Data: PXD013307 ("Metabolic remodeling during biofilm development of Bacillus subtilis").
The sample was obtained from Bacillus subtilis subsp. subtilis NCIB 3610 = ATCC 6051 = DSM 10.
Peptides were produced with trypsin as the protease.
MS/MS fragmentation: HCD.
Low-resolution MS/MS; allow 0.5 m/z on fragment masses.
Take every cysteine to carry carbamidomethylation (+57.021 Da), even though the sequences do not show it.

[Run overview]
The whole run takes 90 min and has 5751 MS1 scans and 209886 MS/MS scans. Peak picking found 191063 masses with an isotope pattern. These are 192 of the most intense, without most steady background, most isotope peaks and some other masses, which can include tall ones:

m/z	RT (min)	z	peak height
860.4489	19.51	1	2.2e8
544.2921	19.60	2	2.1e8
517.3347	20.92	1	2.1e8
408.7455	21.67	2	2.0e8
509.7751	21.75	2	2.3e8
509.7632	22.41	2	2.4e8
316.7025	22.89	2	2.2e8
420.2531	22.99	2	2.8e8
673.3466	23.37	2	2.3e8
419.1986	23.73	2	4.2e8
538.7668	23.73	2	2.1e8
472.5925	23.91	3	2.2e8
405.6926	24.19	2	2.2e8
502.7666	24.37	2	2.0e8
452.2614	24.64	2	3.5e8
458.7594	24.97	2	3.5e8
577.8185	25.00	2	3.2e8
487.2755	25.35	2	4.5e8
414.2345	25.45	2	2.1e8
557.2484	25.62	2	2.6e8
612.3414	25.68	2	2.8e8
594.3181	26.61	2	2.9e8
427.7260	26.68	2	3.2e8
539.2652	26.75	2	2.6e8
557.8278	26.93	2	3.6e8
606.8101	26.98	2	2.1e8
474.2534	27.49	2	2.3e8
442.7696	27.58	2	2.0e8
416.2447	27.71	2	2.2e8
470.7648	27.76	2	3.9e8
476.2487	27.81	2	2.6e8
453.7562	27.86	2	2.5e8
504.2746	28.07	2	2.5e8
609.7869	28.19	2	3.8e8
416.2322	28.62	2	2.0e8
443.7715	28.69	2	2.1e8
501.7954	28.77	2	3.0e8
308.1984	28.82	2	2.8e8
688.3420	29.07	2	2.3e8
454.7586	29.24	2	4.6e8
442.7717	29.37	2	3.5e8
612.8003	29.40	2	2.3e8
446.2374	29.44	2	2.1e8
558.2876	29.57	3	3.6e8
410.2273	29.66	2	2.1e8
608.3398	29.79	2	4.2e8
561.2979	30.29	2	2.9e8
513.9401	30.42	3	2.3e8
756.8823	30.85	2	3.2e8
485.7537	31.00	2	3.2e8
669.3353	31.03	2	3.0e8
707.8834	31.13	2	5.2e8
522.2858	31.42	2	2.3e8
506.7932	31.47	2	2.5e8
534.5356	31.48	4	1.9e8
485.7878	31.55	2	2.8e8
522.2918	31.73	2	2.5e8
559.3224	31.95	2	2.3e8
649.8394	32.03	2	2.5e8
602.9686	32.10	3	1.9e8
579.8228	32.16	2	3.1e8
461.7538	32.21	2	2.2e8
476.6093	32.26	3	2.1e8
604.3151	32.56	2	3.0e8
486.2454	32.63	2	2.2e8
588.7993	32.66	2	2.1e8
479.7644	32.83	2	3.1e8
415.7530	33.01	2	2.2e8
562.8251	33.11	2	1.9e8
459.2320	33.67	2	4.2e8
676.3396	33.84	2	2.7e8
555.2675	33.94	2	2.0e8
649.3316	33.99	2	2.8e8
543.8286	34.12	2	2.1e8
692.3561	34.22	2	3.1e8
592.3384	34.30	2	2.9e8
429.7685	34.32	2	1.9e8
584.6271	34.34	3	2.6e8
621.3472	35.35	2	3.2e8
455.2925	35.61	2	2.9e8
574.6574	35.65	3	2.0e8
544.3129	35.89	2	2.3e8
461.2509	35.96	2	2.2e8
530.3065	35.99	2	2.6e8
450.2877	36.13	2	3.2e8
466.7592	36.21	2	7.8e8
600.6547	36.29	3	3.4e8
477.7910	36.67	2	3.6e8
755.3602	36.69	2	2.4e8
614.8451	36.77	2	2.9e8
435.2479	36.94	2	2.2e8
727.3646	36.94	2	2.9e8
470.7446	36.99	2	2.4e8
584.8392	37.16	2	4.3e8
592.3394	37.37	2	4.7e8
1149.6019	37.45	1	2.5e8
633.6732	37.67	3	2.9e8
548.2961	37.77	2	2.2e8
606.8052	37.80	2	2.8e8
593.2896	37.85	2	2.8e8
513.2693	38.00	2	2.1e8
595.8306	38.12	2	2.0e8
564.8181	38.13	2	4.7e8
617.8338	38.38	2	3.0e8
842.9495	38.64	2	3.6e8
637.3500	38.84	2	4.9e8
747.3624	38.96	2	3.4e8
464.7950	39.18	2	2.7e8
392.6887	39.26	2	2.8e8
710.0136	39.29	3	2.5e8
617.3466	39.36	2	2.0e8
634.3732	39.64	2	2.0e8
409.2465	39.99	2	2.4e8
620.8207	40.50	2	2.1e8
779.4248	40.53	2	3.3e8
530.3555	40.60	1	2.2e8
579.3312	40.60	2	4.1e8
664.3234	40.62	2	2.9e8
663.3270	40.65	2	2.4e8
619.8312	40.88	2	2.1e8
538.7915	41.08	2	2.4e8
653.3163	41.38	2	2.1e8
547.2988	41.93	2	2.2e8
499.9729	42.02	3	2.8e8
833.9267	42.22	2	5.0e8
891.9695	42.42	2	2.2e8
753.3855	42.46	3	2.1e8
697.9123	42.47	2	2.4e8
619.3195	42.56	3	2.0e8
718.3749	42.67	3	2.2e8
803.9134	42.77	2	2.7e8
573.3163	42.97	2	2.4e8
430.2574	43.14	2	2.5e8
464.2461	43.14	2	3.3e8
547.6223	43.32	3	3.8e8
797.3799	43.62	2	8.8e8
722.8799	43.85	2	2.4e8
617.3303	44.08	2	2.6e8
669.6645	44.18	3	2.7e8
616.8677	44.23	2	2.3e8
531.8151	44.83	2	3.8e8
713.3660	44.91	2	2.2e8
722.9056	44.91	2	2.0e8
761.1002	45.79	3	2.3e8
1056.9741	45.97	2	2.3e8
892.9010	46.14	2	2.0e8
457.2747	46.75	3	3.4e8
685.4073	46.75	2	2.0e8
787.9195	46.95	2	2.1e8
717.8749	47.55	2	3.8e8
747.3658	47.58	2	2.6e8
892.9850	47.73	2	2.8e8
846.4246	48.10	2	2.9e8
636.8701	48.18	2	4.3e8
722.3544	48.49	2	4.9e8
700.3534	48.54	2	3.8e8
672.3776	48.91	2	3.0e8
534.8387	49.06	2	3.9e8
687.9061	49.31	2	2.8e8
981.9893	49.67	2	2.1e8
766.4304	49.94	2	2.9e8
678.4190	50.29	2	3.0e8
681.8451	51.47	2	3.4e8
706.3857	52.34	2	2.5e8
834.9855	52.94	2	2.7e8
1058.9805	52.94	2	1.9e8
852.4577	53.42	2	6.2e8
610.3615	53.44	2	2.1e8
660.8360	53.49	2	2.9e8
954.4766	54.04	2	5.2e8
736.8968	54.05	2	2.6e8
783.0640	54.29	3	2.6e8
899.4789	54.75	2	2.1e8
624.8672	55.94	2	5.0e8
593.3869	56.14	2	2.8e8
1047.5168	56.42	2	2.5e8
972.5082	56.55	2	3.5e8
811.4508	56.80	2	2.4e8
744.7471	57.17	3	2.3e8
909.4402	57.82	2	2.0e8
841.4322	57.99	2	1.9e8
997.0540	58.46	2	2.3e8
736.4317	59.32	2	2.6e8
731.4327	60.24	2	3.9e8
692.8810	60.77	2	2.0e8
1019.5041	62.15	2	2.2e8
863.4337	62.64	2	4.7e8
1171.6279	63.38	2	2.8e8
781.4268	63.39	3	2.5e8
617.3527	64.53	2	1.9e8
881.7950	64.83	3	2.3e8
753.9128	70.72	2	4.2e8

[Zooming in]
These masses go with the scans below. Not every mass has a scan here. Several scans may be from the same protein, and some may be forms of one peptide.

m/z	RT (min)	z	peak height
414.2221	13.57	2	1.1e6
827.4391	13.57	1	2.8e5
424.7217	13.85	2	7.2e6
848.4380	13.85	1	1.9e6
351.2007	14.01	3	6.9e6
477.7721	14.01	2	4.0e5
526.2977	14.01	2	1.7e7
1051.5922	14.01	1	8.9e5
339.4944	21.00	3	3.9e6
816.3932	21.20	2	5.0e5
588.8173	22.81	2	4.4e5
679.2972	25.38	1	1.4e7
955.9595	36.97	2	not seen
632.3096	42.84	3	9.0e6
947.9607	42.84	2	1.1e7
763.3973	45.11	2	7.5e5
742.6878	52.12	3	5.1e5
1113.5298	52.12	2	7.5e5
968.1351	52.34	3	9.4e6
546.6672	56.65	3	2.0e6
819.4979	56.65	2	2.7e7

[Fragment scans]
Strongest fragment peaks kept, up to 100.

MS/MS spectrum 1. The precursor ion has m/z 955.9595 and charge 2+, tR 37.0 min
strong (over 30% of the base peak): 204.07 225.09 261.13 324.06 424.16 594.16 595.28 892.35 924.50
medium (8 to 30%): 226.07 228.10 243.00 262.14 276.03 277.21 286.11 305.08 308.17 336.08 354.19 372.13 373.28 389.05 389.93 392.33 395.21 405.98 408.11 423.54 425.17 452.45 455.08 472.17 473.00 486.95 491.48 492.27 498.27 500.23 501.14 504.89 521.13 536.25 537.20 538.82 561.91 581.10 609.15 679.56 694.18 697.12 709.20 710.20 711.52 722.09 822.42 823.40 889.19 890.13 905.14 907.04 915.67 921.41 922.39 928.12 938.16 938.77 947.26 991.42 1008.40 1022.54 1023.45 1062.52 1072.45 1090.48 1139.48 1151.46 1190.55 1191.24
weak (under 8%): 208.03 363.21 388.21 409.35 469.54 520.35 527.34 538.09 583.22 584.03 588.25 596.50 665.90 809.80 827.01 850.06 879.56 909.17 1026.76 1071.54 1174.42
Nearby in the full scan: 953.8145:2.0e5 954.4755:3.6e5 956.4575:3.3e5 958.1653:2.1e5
Sequence: HSFQM(ox)NQTVLDGLYGGK
Conf.: 99%
Protein: 3-methyl-2-oxobutanoate hydroxymethyltransferase (panB, P52996)
Explained peaks:
424.16: y4+
225.09: b2+
261.13: y3+
594.16: y6+
204.07: y2+
372.13: b3+
425.17: y4+ isotope
709.20: y7+
537.20: y5+
822.42: y8+
921.41: y9+
500.23: b4+
354.19: b3-H2O+
1022.54: y10+
922.39: y9+ isotope
889.19: b7+
472.17: a4+
373.28: b3+ isotope
1071.54: b9-H2O+
208.03: b2-NH3+
520.35: y5-NH3+
538.09: y5+ isotope

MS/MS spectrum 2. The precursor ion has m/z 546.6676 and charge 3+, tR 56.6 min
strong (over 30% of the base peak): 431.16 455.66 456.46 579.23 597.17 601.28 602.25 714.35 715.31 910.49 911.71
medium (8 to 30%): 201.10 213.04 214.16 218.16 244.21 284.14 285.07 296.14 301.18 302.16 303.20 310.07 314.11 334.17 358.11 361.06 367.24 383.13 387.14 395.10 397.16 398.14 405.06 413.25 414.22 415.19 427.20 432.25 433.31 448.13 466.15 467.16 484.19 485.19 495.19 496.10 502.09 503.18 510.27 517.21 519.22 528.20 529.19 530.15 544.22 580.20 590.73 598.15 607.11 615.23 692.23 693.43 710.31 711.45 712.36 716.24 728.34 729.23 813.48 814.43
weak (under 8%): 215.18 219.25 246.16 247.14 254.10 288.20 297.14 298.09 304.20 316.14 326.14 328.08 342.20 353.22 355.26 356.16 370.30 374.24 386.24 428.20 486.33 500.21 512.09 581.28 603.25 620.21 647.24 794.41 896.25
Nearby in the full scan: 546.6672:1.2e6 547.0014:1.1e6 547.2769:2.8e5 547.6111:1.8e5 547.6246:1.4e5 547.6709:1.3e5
Sequence: IAETLSIPVIGIGAGVK
Conf.: 99%
Protein: 3-methyl-2-oxobutanoate hydroxymethyltransferase (panB, P52996)
Explained peaks:
601.28: y7+
714.35: y8+
455.66: y10++
715.31: y8+ isotope
910.49: y10+
602.25: y7+ isotope
431.16: y5+
415.19: b4+
710.31: b7-H2O+
813.48: y9+
413.25: b8++ or y5-H2O+
544.22: y6+
397.16: b4-H2O+
387.14: a4+
615.23: b6+
519.22: b10++
510.27: b10-H2O++ or b5-H2O+
314.11: b3+
728.34: b7+
711.45: b7-H2O+ isotope
814.43: y9+ isotope
528.20: b5+
374.24: y4+
356.16: y4-H2O+
246.16: y2+
500.21: a5+

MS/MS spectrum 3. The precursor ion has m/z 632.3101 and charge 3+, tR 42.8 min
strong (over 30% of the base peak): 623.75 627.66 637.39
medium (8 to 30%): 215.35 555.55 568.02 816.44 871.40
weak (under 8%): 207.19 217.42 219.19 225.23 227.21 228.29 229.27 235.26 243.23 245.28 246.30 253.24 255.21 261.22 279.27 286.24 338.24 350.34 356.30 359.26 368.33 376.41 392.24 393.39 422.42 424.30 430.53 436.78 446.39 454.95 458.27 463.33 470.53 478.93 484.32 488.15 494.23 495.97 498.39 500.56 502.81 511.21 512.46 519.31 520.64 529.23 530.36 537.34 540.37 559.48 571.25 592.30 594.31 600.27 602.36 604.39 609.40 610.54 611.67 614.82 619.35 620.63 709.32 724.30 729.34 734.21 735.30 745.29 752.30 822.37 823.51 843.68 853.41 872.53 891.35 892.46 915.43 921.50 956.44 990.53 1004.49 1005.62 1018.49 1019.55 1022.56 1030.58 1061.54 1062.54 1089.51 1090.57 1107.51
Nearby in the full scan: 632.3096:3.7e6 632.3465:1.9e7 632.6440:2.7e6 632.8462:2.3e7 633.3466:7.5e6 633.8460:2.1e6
Against scan 1, this peptide measures about 16.00 Da lighter. The peaks in common include that scan's b2+, y4+, y6+, y7+, y8+ and y9+.
Sequence: HSFQMNQTVLDGLYGGK
Conf.: 90%
Protein: 3-methyl-2-oxobutanoate hydroxymethyltransferase (panB, P52996)
Explained peaks:
623.75: y12-H2O++
871.40: y16-NH3++
822.37: y8+
594.31: y6+
709.32: y7+
225.23: b2+
424.30: y4+
921.50: y9+
823.51: y8+ isotope

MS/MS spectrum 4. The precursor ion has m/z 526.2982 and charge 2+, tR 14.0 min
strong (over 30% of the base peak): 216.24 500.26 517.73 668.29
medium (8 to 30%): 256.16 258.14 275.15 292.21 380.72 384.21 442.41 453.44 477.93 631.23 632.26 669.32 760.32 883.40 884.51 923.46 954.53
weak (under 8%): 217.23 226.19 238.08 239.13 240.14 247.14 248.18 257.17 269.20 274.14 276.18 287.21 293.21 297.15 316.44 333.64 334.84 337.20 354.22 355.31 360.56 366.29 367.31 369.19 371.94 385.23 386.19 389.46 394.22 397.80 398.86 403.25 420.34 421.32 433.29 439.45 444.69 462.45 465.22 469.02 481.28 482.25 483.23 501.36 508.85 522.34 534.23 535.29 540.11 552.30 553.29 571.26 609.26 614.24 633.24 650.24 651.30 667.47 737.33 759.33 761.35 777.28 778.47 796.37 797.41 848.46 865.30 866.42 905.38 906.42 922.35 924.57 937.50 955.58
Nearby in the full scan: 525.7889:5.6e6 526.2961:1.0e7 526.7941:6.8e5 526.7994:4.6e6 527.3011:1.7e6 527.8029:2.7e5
Sequence: PASKPAPQQK
Conf.: 99%
Protein: Dihydrolipoyllysine-residue succinyltransferase component of 2-oxoglutarate dehydrogenase complex (odhB, P16263)
Explained peaks:
668.29: y6+
500.26: y4+
517.73: parent-H2O++
256.16: b3+
632.26: b7-NH3+
669.32: y6+ isotope
883.40: y8+
384.21: b4+
477.93: y9++
275.15: y2+
954.53: y9+
884.51: y8+ isotope
442.41: y8++
453.44: b9++
258.14: y2-NH3+
760.32: b8-NH3+
552.30: b6+
366.29: b4-H2O+
796.37: y7+
483.23: y4-NH3+
571.26: y5+
651.30: y6-NH3+
905.38: b9+
501.36: y4+ isotope
759.33: b8-H2O+
633.24: b7-NH3+ isotope
955.58: y9+ isotope
906.42: b9+ isotope
534.23: b6-H2O+
482.25: y4-H2O+
866.42: y8-NH3+
797.41: y7+ isotope
481.28: b5+
403.25: y3+
761.35: b8-NH3+ isotope
367.31: b4-H2O+ isotope

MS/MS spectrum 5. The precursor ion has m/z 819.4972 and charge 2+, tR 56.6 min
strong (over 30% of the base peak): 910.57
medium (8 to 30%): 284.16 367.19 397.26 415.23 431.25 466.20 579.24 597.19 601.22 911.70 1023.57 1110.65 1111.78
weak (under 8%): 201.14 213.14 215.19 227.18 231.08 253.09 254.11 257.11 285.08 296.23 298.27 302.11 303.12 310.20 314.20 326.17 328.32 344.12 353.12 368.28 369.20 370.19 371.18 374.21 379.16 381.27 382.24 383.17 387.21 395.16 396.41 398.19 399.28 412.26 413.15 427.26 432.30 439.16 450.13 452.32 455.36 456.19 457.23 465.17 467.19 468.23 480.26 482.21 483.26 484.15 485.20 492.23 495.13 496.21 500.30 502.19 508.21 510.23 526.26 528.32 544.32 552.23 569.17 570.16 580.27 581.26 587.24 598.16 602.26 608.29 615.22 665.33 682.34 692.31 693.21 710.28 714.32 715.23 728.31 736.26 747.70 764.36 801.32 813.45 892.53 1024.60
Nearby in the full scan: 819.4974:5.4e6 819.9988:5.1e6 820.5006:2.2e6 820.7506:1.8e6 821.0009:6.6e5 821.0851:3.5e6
The same neutral mass as scan 2, at another charge and at about the same time. The peaks in common include that scan's b4+, b5+, b6+, y4+, y5+, y6+, y7+ and y10+.
Sequence: IAETLSIPVIGIGAGVK
Conf.: 99%
Protein: 3-methyl-2-oxobutanoate hydroxymethyltransferase (panB, P52996)
Explained peaks:
910.57: y10+
1110.65: y12+
911.70: y10+ isotope
397.26: b4-H2O+
431.25: y5+
415.23: b4+
601.22: y7+
597.19: b6-H2O+
1111.78: y12+ isotope
1023.57: y11+
314.20: b3+
296.23: b3-H2O+
510.23: b5-H2O+
528.32: b5+
500.30: a5+
1024.60: y11+ isotope
544.32: y6+
615.22: b6+
387.21: a4+
598.16: b6-H2O+ isotope
374.21: y4+
892.53: y10-H2O+
526.26: y6-H2O+
398.19: b4-H2O+ isotope
602.26: y7+ isotope
432.30: y5+ isotope

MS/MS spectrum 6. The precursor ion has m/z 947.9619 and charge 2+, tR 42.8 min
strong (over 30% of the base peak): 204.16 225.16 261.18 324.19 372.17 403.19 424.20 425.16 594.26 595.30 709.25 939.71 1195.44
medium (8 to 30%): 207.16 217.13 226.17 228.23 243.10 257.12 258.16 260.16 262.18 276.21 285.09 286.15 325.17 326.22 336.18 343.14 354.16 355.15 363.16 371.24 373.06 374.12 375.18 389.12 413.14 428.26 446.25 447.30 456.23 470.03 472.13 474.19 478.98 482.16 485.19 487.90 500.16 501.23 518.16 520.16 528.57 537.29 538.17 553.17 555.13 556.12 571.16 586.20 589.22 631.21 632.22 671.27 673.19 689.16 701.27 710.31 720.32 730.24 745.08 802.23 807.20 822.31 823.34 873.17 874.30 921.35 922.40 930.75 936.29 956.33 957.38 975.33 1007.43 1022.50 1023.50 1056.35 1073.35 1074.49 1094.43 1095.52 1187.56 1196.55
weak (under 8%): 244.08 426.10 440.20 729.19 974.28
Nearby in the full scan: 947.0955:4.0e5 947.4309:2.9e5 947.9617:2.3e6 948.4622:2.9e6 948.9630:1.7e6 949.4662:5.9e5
Same neutral mass as scan 3, at another charge and at about the same time. Shared peaks include scan 3's b2+, y4+, y6+ and y7+.
Sequence: HSFQMNQTVLDGLYGGK
Conf.: 99%
Protein: 3-methyl-2-oxobutanoate hydroxymethyltransferase (panB, P52996)
Explained peaks:
261.18: y3+
225.16: b2+
424.20: y4+
594.26: y6+
372.17: b3+
709.25: y7+
204.16: y2+
595.30: y6+ isotope
500.16: b4+
537.29: y5+
354.16: b3-H2O+
631.21: b5+
207.16: b2-H2O+
1022.50: y10+
373.06: b3+ isotope
957.38: b8-NH3+
482.16: b4-H2O+
243.10: y3-H2O+
974.28: b8+

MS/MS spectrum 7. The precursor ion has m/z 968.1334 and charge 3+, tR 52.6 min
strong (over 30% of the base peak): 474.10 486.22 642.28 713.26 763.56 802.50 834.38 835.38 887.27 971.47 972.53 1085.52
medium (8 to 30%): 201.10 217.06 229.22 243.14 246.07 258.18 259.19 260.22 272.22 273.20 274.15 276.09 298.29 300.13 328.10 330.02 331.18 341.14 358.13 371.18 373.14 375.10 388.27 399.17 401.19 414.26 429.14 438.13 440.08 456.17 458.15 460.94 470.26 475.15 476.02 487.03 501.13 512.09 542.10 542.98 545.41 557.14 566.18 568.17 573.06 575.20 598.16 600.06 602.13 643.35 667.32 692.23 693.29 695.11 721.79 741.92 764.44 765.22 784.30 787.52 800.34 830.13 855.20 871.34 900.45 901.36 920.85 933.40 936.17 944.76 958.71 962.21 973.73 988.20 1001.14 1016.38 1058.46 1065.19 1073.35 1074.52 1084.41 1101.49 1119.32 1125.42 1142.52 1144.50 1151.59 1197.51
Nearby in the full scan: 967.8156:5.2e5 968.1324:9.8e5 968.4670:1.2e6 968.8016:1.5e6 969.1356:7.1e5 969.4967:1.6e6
Sequence: DSGDTVQVGEIIGTISEGAGESSAPAPTEK
Conf.: 99%
Protein: Dihydrolipoyllysine-residue succinyltransferase component of 2-oxoglutarate dehydrogenase complex (odhB, P16263)
Explained peaks:
642.28: y6+
474.10: y4+
713.26: y7+
887.27: y9+
276.09: y2+
1073.35: y11+
557.14: b6-H2O+
456.17: y4-H2O+
475.15: y4+ isotope
1084.41: b11-NH3+
1074.52: y11+ isotope
800.34: y8+
1101.49: b11+
575.20: b6+
643.35: y6+ isotope
1016.38: y10+
1144.50: y12+
375.10: b4+

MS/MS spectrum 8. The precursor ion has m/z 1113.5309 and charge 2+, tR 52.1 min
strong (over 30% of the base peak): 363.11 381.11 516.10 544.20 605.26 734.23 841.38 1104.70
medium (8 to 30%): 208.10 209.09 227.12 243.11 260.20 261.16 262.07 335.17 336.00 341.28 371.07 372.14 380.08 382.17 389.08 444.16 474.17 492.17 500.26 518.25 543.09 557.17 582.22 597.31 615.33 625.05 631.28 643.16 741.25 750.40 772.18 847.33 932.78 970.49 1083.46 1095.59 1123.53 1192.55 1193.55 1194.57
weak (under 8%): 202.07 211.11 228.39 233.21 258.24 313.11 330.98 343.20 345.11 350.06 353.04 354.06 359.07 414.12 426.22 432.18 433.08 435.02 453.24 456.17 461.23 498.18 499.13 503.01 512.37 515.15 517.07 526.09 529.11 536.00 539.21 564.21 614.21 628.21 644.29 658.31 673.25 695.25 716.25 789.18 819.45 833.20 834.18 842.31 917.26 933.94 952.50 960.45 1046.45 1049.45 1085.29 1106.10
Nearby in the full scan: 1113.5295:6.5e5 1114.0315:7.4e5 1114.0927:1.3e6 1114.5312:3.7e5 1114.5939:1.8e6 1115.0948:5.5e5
Sequence: QPGDYVEQGEYLLELETDK
Conf.: 99%
Protein: Dihydrolipoyllysine-residue succinyltransferase component of 2-oxoglutarate dehydrogenase complex (odhB, P16263)
Explained peaks:
381.11: b4-NH3+
1104.70: parent-H2O++
544.20: b5-NH3+
734.23: y6+
605.26: y5+
363.11: y3+
643.16: b6-NH3+
847.33: y7+
492.17: y4+
262.07: y2+
208.10: b2-H2O+
474.17: y4-H2O+
380.08: b4-H2O+
1123.53: y9+
772.18: b7-NH3+
382.17: b4-NH3+ isotope
543.09: b5-H2O+
960.45: y8+
917.26: b8+
1085.29: b10-H2O+
644.29: b6-NH3+ isotope
716.25: y6-H2O+
789.18: b7+
345.11: y3-H2O+
1049.45: y18++

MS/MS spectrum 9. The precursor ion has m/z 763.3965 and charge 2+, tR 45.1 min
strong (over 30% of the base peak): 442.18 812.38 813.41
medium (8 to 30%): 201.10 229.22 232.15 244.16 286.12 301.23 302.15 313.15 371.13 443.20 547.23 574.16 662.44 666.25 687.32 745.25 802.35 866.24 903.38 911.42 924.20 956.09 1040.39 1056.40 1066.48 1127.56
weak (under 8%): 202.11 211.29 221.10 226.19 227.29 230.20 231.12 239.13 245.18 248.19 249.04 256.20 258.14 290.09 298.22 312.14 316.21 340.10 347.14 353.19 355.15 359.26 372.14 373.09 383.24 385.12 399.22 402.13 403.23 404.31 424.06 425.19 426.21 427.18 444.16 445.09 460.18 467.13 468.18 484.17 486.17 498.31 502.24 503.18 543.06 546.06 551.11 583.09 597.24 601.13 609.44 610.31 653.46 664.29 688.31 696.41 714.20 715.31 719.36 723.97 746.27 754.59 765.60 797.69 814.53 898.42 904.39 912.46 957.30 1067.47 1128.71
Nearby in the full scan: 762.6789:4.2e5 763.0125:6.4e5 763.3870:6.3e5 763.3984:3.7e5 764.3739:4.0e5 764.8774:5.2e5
Sequence: GIDLSQ(deam)VPTGDPLGR
Conf.: 99%
Protein: Dihydrolipoyllysine-residue succinyltransferase component of 2-oxoglutarate dehydrogenase complex (odhB, P16263)
Explained peaks:
812.38: y8+
442.18: y4+
813.41: y8+ isotope
286.12: b3+
1127.56: y11+
232.15: y2+
1066.48: b11-H2O+
911.42: y9+
443.20: y4+ isotope
371.13: a4+
1040.39: y10+
912.46: b9+
425.19: y4-NH3+
696.41: b7-H2O+
399.22: b4+
1128.71: y11+ isotope
715.31: y7+
486.17: b5+
258.14: a3+

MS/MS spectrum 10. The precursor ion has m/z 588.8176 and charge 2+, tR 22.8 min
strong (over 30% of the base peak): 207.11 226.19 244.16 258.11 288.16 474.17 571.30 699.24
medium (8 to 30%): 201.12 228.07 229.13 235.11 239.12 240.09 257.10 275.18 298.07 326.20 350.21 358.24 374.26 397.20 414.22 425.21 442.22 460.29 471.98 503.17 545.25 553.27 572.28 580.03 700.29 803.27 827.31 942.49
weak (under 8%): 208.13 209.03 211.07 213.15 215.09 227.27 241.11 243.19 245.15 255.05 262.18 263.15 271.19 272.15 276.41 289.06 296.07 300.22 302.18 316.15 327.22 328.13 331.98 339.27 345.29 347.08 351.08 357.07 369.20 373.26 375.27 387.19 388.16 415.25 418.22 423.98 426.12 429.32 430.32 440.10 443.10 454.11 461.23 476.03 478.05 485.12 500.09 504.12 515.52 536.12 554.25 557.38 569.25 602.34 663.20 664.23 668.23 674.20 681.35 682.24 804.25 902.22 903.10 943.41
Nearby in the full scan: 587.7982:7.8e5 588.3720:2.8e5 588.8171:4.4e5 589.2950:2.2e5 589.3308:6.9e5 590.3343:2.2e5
Sequence: SFDKPVEVQK
Conf.: 99%
Protein: Dihydrolipoyllysine-residue succinyltransferase component of 2-oxoglutarate dehydrogenase complex (odhB, P16263)
Explained peaks:
288.16: b5++
699.24: y6+
207.11: a2+
258.11: y2-NH3+
700.29: y6+ isotope
257.10: y2-H2O+
350.21: b3+ or y6++
235.11: b2+
942.49: y8+
374.26: y3+
545.25: y9++
460.29: b4-H2O+
275.18: y2+
580.03: parent-H2O++
414.22: y7++
803.27: b7+
503.17: y4+
471.98: y8++
943.41: y8+ isotope
602.34: y5+
375.27: y3+ isotope
681.35: y6-H2O+
804.25: b7+ isotope
504.12: y4+ isotope

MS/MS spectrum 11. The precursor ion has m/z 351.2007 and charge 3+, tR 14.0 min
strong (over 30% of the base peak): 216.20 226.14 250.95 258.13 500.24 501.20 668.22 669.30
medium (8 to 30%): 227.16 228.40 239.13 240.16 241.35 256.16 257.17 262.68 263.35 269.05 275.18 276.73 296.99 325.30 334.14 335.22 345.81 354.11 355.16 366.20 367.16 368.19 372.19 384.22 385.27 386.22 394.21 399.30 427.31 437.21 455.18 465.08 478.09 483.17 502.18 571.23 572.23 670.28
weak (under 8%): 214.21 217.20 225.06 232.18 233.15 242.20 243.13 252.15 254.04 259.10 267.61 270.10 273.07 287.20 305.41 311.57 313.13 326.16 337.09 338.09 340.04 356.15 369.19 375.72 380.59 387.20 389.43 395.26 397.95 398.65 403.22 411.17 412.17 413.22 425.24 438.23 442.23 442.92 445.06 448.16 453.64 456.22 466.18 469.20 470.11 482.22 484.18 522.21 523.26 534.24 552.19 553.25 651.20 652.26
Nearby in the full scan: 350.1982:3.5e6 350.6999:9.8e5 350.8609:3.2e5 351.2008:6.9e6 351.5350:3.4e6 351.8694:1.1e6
Same neutral mass as scan 4, in a different charge state and at about the same time. Shared peaks include that scan's b3+, b4+, y2+, y3+, y4+, y5+ and y6+.
Sequence: PASKPAPQQK
Conf.: 99%
Protein: Dihydrolipoyllysine-residue succinyltransferase component of 2-oxoglutarate dehydrogenase complex (odhB, P16263)
Explained peaks:
500.24: y4+
668.22: y6+
501.20: y4+ isotope
258.13: y2-NH3+
257.17: y2-H2O+
276.73: b6++
386.22: y3-NH3+
275.18: y2+
256.16: b3+
384.22: b4+
571.23: y5+
325.30: b7++
367.16: b4-NH3+
366.20: b4-H2O+
403.22: y3+
387.20: y3-NH3+ isotope

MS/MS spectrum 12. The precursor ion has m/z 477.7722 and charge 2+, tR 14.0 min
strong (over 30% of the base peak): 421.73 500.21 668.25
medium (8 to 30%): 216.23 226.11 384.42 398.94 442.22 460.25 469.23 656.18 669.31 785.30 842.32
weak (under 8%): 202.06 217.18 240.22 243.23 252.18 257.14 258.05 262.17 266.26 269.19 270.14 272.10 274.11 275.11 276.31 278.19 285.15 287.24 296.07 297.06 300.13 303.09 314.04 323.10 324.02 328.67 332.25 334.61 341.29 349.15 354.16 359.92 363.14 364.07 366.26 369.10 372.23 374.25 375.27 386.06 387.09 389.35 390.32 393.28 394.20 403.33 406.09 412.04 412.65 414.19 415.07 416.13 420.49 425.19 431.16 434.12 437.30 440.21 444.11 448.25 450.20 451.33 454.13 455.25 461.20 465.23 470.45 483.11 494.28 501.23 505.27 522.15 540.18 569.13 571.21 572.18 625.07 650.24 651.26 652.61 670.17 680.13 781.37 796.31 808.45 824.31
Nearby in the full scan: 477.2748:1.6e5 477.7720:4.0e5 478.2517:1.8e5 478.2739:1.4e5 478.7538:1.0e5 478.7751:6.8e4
Against scan 11, the neutral mass is about 97.05 Da lighter. The two peak together, so the shorter may have broken off the longer in the ion source. Recurring here: scan 11's y2+, y4+, y5+ and y6+. Shifted by that mass: scan 11's b4+ to 287.24 (b3+ here).
Sequence: ASKPAPQQK
Conf.: 99%
Protein: Dihydrolipoyllysine-residue succinyltransferase component of 2-oxoglutarate dehydrogenase complex (odhB, P16263)
Explained peaks:
668.25: y6+
500.21: y4+
669.31: y6+ isotope
398.94: y7++
442.22: y8++
501.23: y4+ isotope
571.21: y5+
275.11: y2+
269.19: b3-H2O+
287.24: b3+
455.25: b5+
796.31: y7+
257.14: y2-H2O+
572.18: y5+ isotope

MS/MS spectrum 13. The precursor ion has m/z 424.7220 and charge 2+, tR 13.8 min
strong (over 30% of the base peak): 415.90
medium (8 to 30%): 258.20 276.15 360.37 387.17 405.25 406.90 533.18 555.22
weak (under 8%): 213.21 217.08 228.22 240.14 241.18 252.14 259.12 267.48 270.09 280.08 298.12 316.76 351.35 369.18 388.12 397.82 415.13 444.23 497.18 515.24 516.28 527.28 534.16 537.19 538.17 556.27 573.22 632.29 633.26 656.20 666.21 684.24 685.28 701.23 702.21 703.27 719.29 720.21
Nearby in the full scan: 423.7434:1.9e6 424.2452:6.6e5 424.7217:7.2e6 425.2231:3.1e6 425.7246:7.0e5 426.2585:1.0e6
Sequence: ESVKEEK
Conf.: 99%
Protein: Dihydrolipoyllysine-residue succinyltransferase component of 2-oxoglutarate dehydrogenase complex (odhB, P16263)
Explained peaks:
415.90: parent-H2O++
533.18: y4+
276.15: y2+
258.20: y4-H2O++ or y2-H2O+
555.22: b5-H2O+
360.37: y6++
387.17: y3-H2O+
405.25: y3+
632.29: y5+
684.24: b6-H2O+
573.22: b5+
316.76: y5++
719.29: y6+
515.24: y4-H2O+
534.16: y4+ isotope
217.08: b2+
720.21: y6+ isotope
633.26: y5+ isotope

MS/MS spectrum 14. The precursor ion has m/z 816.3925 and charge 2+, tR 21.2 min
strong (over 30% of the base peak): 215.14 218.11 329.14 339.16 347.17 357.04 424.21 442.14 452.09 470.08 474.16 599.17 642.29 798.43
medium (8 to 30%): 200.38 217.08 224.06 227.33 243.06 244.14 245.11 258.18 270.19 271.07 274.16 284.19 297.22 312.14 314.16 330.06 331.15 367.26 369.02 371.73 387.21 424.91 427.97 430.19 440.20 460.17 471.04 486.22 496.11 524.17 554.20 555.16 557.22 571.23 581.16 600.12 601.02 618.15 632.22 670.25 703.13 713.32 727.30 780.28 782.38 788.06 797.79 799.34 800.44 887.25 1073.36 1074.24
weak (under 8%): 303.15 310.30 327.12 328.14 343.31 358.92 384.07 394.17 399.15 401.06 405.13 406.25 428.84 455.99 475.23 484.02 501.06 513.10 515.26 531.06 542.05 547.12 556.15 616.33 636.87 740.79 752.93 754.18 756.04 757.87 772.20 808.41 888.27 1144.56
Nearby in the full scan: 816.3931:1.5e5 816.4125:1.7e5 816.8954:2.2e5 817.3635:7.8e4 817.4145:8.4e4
Relative to scan 7, this peptide measures about 1270.61 Da lighter. Shared peaks include scan 7's y4+, y6+, y7+, y8+, y9+, y11+ and y12+.
Sequence: TISEGAGESSAPAPTEK
Conf.: 99%
Protein: Dihydrolipoyllysine-residue succinyltransferase component of 2-oxoglutarate dehydrogenase complex (odhB, P16263)
Explained peaks:
470.08: b5-H2O+
474.16: y4+
642.29: y6+
215.14: b2+
1073.36: y11+
274.16: a3+
460.17: a5+
727.30: b8-H2O+
713.32: y7+
782.38: y8-H2O+
887.25: y9+
800.44: y8+
471.04: b5-H2O+ isotope
284.19: b3-H2O+
1074.24: y11+ isotope
475.23: y4+ isotope
1144.56: y12+
888.27: y9+ isotope
616.33: b7+

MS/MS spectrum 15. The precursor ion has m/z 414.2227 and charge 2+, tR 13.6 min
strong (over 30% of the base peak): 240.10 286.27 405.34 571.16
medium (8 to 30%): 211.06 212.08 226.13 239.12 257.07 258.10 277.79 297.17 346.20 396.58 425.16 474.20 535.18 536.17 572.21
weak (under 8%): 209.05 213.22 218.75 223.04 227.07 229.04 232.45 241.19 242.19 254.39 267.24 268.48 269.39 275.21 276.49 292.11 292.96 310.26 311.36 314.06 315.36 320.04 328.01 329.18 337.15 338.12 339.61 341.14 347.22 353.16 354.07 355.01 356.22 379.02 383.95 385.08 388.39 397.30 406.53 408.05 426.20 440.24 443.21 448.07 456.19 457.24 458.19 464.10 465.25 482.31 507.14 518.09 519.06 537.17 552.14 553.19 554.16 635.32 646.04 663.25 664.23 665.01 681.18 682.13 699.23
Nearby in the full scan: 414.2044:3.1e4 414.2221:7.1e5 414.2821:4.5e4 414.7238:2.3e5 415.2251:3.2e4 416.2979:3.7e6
Sequence: QQPQAQK
Conf.: 99%
Protein: Dihydrolipoyllysine-residue succinyltransferase component of 2-oxoglutarate dehydrogenase complex (odhB, P16263)
Explained peaks:
571.16: y5+
405.34: parent-H2O++
286.27: y5++
240.10: b2-NH3+
572.21: y5+ isotope
346.20: y3+
239.12: b2-H2O+
257.07: b2+
536.17: b5-NH3+
474.20: y4+
535.18: b5-H2O+
464.10: b4-H2O+
275.21: y2+
663.25: b6-H2O+
457.24: y4-NH3+
553.19: b5+
337.15: b3-NH3+
229.04: a2+
456.19: y4-H2O+
329.18: y3-NH3+
537.17: b5-NH3+ isotope
458.19: y4-NH3+ isotope

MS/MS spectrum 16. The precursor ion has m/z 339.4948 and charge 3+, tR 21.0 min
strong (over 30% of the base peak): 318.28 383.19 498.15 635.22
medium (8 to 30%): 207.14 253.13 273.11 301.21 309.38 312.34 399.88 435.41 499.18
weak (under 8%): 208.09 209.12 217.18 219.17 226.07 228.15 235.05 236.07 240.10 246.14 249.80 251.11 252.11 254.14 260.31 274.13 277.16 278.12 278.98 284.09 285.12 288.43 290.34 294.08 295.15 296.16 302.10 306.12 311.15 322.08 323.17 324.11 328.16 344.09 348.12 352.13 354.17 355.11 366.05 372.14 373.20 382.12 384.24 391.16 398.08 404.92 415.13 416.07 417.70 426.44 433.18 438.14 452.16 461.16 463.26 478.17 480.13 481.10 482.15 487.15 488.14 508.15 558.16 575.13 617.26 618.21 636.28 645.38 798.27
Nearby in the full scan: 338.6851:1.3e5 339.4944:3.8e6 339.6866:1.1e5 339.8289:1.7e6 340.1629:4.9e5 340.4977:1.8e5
Sequence: none found

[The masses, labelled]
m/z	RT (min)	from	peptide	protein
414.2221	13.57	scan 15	QQPQAQK	odhB
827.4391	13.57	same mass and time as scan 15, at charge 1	QQPQAQK	odhB
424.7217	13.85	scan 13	ESVKEEK	odhB
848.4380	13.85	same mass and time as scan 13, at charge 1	ESVKEEK	odhB
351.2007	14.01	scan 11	PASKPAPQQK	odhB
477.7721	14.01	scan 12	ASKPAPQQK	odhB
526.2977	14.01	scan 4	PASKPAPQQK	odhB
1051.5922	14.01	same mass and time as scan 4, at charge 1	PASKPAPQQK	odhB
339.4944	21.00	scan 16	unlabelled	-
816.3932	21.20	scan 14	TISEGAGESSAPAPTEK	odhB
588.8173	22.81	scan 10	SFDKPVEVQK	odhB
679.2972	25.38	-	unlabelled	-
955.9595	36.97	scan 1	HSFQM(ox)NQTVLDGLYGGK	panB
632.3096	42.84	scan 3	HSFQMNQTVLDGLYGGK	panB
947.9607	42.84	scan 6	HSFQMNQTVLDGLYGGK	panB
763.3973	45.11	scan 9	GIDLSQ(deam)VPTGDPLGR	odhB
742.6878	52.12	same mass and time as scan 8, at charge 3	QPGDYVEQGEYLLELETDK	odhB
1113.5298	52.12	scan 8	QPGDYVEQGEYLLELETDK	odhB
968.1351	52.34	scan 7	DSGDTVQVGEIIGTISEGAGESSAPAPTEK	odhB
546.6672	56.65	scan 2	IAETLSIPVIGIGAGVK	panB
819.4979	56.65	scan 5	IAETLSIPVIGIGAGVK	panB

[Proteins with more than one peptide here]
- Scans 1, 2, 3, 5 and 6: 2 peptides of 3-methyl-2-oxobutanoate hydroxymethyltransferase (panB, P52996). These scans cover residues 191-207 and 261-277 of its 277 residues.
- Scans 4, 7, 8, 9, 10, 11, 12, 13, 14 and 15: 9 peptides of Dihydrolipoyllysine-residue succinyltransferase component of 2-oxoglutarate dehydrogenase complex (odhB, P16263). These scans cover residues 24-42, 61-90, 95-101, 136-150, 162-178 and 182-191 of its 417 residues.